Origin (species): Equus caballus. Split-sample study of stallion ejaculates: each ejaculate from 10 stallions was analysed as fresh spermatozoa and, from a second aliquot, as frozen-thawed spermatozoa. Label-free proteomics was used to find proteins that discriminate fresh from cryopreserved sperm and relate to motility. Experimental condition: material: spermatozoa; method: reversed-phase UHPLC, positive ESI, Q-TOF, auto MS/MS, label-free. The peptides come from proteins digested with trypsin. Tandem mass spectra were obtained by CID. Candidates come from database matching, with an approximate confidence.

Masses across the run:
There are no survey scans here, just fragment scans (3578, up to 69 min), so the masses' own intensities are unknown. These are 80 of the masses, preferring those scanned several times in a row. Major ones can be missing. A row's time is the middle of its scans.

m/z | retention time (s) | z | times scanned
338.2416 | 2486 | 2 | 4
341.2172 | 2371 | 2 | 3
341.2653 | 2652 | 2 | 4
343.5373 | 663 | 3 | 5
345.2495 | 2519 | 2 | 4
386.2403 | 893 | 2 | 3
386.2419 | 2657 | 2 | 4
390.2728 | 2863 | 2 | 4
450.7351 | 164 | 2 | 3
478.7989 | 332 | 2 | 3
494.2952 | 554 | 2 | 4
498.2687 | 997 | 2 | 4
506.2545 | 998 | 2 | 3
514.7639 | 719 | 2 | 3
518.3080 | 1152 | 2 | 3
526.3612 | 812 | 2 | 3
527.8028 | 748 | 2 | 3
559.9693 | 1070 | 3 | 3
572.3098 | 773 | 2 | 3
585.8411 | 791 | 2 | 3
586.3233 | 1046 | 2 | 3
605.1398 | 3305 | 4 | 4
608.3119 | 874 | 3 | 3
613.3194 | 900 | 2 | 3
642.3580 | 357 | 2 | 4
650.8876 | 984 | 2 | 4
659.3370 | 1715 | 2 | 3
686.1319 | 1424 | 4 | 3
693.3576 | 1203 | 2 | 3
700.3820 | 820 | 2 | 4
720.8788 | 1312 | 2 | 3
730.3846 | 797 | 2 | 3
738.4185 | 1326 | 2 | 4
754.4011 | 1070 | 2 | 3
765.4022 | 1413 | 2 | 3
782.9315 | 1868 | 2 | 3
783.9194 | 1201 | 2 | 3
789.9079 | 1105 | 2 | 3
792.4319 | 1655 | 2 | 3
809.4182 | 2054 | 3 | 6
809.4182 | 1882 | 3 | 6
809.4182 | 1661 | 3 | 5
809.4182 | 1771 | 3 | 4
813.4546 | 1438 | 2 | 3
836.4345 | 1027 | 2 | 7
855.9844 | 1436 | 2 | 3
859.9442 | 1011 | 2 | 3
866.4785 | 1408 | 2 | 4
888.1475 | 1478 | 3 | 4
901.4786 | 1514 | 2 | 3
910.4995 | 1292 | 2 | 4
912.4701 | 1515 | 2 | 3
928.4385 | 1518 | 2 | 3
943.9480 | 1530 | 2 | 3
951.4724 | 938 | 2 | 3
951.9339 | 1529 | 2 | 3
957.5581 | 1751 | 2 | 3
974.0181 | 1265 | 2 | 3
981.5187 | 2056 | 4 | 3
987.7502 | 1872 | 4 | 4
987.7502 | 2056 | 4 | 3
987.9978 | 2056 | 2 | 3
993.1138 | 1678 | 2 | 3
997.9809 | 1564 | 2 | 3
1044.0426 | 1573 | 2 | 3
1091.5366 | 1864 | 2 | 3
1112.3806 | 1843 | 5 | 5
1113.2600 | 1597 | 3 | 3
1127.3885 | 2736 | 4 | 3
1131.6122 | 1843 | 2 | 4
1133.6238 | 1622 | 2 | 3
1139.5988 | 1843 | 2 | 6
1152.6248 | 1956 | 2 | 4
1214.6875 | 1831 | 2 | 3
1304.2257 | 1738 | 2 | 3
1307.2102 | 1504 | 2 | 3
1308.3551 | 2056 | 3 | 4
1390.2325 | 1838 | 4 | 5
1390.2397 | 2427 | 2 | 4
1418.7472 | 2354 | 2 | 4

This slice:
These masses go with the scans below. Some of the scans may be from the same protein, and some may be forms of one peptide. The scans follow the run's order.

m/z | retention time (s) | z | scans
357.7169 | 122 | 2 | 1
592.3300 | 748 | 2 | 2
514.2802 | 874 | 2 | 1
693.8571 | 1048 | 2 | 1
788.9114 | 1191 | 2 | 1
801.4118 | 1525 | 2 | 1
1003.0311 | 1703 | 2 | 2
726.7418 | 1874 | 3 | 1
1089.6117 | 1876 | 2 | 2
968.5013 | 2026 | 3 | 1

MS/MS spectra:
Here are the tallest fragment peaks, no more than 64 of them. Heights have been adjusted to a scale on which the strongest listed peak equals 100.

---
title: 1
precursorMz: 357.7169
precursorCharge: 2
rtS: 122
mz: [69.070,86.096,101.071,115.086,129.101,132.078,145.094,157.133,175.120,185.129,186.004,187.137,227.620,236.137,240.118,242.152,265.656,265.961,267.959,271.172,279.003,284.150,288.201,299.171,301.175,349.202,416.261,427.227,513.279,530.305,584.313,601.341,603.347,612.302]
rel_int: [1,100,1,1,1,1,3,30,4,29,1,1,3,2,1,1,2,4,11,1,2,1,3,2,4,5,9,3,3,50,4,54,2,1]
Proposed peptide: ALGGQLR
Est. probability: 0.60
Alternative assignments: LAGGQLR - 0.30
Two adjacent residues could be the other way round.
Explained peaks under the best match: 86.096 imm(L/I); 101.071 imm(Q); 157.133 a2+; 175.120 y1+; 185.129 b2+; 242.152 b3+; 265.656 y5++; 271.172 y2-NH3+; 288.201 y2+; 299.171 b4+; 349.202 precursor-NH3++; 416.261 y3+; 427.227 b5+; 513.279 y5-NH3+; 530.305 y5+

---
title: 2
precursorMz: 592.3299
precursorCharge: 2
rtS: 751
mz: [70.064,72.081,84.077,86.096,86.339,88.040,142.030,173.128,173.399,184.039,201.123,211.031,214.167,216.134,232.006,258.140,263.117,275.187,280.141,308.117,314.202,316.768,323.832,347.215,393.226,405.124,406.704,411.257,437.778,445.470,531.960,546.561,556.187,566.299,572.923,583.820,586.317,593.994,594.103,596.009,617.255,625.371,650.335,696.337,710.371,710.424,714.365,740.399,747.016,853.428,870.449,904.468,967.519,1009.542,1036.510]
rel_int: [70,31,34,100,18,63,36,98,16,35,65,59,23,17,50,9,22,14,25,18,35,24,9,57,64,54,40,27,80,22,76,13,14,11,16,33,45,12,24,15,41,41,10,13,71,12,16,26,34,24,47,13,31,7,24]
Proposed peptide: SLIPNNDVRR
Est. probability: 0.95
Alternative assignments: none found
Explained peaks: 70.064 imm(P); 72.081 imm(V); 86.096 imm(L/I); 88.040 imm(D); 173.128 a2+; 201.123 b2+; 314.202 b3+; 411.257 b4+; 583.820 precursor-NH3++; 696.337 internal PNNDVR; 853.428 b8+; 870.449 y7+; 1009.542 b9+

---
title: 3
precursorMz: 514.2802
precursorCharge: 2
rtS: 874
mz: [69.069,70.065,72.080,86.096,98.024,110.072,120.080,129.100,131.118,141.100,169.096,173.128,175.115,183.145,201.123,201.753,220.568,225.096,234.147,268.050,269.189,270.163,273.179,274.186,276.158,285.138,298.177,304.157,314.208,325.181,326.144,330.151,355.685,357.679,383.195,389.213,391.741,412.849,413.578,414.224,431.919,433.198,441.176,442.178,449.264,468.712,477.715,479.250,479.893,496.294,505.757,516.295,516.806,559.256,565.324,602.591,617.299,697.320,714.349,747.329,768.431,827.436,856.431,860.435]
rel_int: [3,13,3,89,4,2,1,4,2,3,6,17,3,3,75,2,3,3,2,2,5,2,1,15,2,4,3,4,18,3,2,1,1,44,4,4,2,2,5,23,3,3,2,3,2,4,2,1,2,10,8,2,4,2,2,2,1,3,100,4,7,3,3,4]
Compared with scan 2, this peptide measures about 156.10 Da lighter. The peaks in common include scan 2's b2+ and b3+. Shifted by that mass: scan 2's y7+ to 714.349 (y6+ here).
Proposed peptide: SLIPNNDVR
Est. probability: 0.95
Alternative assignments: none found
Explained peaks: 70.065 imm(P); 72.080 imm(V); 86.096 imm(L/I); 173.128 a2+; 201.123 b2+; 274.186 y2+; 314.208 b3+; 326.144 internal PNN; 357.679 y6++; 389.213 y3+; 414.224 y7++; 617.299 y5+; 697.320 y6-NH3+; 714.349 y6+; 827.436 y7+

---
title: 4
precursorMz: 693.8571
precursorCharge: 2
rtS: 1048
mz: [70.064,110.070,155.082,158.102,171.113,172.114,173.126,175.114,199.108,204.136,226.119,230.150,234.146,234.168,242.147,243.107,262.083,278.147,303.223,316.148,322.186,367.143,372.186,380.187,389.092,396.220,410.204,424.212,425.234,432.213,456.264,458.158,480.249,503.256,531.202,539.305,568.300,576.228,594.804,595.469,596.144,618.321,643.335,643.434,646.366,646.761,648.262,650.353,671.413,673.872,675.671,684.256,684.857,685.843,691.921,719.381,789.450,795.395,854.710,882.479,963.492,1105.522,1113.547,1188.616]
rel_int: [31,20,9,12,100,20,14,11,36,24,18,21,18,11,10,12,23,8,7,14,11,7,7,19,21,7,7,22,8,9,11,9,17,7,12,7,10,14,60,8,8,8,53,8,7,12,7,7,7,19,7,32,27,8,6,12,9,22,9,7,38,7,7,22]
Proposed peptide: TPPQPFPAATMTK
Est. probability: 0.90
Alternative assignments: none found
Explained peaks: 70.064 imm(P); 171.113 a2+; 199.108 b2+; 226.119 internal PQ; 230.150 y2-H2O+; 278.147 b3-H2O+; 424.212 b4+; 480.249 y4+; 503.256 b5-H2O+; 594.804 y11++; 643.335 y12++; 684.857 precursor-H2O++; 719.381 y7+; 963.492 y9+; 1188.616 y11+

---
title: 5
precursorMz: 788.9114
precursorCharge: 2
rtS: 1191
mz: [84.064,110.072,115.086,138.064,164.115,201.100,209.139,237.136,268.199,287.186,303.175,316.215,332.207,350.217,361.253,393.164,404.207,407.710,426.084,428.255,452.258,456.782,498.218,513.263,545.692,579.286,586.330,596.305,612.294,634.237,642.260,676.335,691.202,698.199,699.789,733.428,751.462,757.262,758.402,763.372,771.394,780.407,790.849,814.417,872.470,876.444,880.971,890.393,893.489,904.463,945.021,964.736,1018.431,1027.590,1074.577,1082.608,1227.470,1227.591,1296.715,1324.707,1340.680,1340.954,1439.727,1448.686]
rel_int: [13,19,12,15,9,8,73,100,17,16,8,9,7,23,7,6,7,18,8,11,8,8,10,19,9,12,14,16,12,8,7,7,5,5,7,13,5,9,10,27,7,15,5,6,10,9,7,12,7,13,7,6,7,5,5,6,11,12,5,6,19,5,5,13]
Proposed peptide: HVITYSLSPFEQR
Est. probability: 0.99
Alternative assignments: none found
Explained peaks: 110.072 imm(H); 209.139 a2+; 237.136 b2+; 303.175 y2+; 332.207 b3-H2O+; 350.217 b3+; 579.286 y4+; 596.305 b5-H2O+; 676.335 y5+; 763.372 y6+; 876.444 y7+; 1227.591 y10+; 1340.680 y11+; 1439.727 y12+

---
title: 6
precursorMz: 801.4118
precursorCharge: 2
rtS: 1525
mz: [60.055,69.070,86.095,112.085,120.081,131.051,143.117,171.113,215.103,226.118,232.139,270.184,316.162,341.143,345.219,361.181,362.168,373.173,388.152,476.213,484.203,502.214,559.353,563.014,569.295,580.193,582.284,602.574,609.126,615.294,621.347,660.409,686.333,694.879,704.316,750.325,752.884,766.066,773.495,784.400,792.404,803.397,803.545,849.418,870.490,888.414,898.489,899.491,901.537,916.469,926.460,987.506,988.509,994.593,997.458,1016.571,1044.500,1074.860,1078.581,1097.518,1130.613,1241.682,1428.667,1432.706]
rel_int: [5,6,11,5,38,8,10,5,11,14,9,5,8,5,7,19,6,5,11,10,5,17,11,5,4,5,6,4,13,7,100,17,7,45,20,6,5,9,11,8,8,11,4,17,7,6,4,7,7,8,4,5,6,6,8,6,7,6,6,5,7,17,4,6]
Proposed peptide: GLSDELALVDLDEGR
Est. probability: 0.90
Alternative assignments: none found
Explained peaks: 86.095 imm(L/I); 112.085 imm(R-NH3); 143.117 a2+; 171.113 b2+; 232.139 y2+; 361.181 y3+; 373.173 b4+; 476.213 y4+; 484.203 b5-H2O+; 502.214 b5+; 615.294 b6+; 686.333 b7+; 704.316 y6+; 792.404 precursor-H2O++; 803.397 y7+; 870.490 a9+; 898.489 b9+; 916.469 y8+; 987.506 y9+; 988.509 y9+ isotope

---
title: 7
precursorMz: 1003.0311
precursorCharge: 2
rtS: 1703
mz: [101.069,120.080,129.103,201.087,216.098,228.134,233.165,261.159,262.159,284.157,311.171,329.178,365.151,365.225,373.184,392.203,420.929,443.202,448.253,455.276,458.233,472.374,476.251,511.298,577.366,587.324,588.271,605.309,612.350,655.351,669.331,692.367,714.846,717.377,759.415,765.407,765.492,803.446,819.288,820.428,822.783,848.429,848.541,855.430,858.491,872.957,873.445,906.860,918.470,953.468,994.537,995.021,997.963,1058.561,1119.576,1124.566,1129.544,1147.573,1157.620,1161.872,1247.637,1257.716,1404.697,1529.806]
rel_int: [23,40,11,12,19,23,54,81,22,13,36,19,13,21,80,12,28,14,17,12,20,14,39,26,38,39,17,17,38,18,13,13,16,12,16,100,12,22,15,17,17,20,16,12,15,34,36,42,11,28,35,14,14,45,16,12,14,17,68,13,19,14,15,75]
Proposed peptide: FLSQPFQVAEVFTGHLGK
Est. probability: 0.90
Alternative assignments: none found
Explained peaks: 101.069 imm(Q); 120.080 imm(F); 129.103 y1-H2O+; 201.087 internal AE; 216.098 internal SQ; 228.134 internal QV; 233.165 a2+; 261.159 b2+; 373.184 internal QPF; 443.202 internal FTGH; 448.253 a4+; 458.233 b4-H2O+; 476.251 b4+; 511.298 y5+; 612.350 y6+; 759.415 y7+; 765.407 y14++; 820.428 y15-H2O++; 848.429 b7+; 858.491 y8+; 872.957 y16++; 1058.561 y10+; 1119.576 a10+; 1147.573 b10+; 1157.620 y11+; 1529.806 y14+

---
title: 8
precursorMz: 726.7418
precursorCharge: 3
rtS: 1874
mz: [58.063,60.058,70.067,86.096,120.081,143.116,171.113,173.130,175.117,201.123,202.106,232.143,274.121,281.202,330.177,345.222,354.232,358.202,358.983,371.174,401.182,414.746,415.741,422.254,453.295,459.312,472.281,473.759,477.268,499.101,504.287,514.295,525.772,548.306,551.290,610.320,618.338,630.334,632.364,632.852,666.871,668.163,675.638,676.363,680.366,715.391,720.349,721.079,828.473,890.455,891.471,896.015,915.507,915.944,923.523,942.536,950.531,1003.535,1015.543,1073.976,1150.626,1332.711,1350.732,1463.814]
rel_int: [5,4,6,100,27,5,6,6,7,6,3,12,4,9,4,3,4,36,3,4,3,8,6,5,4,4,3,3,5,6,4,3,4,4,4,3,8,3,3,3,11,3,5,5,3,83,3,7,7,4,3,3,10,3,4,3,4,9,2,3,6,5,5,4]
Proposed peptide: GLYGIKEEIFLSIPC(cam)ILGR
Est. probability: 0.99
Alternative assignments: none found
Explained peaks: 70.067 imm(P); 86.096 imm(L/I); 120.081 imm(F); 143.116 a2+; 171.113 b2+; 175.117 y1+; 201.123 internal LS; 232.143 y2+; 274.121 internal C(cam)I; 345.222 y3+; 358.202 y6++; 371.174 internal IPC(cam); 414.746 y7++; 504.287 b5+; 618.338 y5+; 632.364 b6+; 666.871 b12-H2O++; 715.391 y6+; 828.473 y7+; 890.455 b8+; 915.507 y8+; 1003.535 b9+; 1150.626 b10+; 1332.711 b12-H2O+; 1350.732 b12+; 1463.814 b13+

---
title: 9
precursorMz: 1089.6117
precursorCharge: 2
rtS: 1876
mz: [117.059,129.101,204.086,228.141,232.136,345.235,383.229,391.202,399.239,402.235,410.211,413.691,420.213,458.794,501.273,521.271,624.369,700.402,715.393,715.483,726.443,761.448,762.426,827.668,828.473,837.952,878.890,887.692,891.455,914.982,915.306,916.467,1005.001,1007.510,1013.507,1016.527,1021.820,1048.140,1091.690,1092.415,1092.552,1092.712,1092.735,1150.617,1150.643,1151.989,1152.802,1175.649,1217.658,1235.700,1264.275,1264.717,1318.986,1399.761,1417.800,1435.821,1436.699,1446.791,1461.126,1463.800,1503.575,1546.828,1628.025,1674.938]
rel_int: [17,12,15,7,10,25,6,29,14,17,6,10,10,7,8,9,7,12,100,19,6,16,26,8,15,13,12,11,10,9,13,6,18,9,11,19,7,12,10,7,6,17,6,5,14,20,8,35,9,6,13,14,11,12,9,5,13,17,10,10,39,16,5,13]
The same neutral mass as scan 8, in a different charge state and at about the same time. Recurring here: scan 8's b10+, b13+, y2+, y6+ and y7+.
Proposed peptide: GLYGIKEEIFLSIPC(cam)ILGR
Est. probability: 0.90
Alternative assignments: none found
Explained peaks: 232.136 y2+; 391.202 b4+; 700.402 y12-H2O++; 715.393 y6+; 828.473 y7+; 837.952 y14++; 1150.617 b10+; 1175.649 y10+; 1399.761 y12-H2O+; 1417.800 y12+; 1435.821 a13+; 1446.791 b13-NH3+; 1463.800 b13+; 1546.828 y13+; 1674.938 y14+

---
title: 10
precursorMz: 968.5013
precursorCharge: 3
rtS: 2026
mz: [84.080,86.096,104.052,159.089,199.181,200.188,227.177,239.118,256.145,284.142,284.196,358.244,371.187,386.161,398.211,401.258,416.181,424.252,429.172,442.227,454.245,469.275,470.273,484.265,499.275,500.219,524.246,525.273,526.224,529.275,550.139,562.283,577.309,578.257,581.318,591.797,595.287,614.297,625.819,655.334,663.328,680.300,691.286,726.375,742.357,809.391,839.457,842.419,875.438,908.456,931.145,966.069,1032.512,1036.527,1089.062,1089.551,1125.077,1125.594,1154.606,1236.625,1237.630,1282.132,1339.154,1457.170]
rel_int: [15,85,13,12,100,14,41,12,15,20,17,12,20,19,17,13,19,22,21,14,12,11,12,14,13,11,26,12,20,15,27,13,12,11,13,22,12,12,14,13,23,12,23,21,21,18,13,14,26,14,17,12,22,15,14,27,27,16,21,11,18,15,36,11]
Proposed peptide: unassigned
Seems to contain ions of: IIGGQDAALGAWPWMVSLQVFTYHNK [z=3] - 227.177 b2+; 284.196 b3+; 469.275 b5+; 726.375 b8+; 809.391 y6+; 839.457 b9+; 908.456 y7+; 1036.527 y8+

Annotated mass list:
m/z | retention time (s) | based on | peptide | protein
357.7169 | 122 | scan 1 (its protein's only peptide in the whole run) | ALGGQLR (uncertain) | SLC45A1, if the peptide is right (rests on one peptide)
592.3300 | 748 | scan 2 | SLIPNNDVRR | LRRC37A/B like protein 1 C-terminal domain-containing protein (A0A9L0T5T2)
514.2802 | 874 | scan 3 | SLIPNNDVR | LRRC37A/B like protein 1 C-terminal domain-containing protein (A0A9L0T5T2)
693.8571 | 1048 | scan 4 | TPPQPFPAATMTK | IQ domain-containing protein N (A0A9L0S995)
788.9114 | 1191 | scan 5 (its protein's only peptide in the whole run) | HVITYSLSPFEQR | UQCRQ (rests on one peptide)
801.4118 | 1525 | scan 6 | GLSDELALVDLDEGR | LDHAL6B
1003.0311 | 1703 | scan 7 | FLSQPFQVAEVFTGHLGK | ATP5F1B
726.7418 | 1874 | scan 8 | GLYGIKEEIFLSIPC(cam)ILGR | LDHC
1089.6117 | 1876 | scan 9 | GLYGIKEEIFLSIPC(cam)ILGR | LDHC
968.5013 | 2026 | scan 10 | no label | -

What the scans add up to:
- Scans 2 and 3: 2 peptides of LRRC37A/B like protein 1 C-terminal domain-containing protein (LOC100063851, A0A9L0T5T2). These scans cover residues 1826-1835 of its 2060 residues.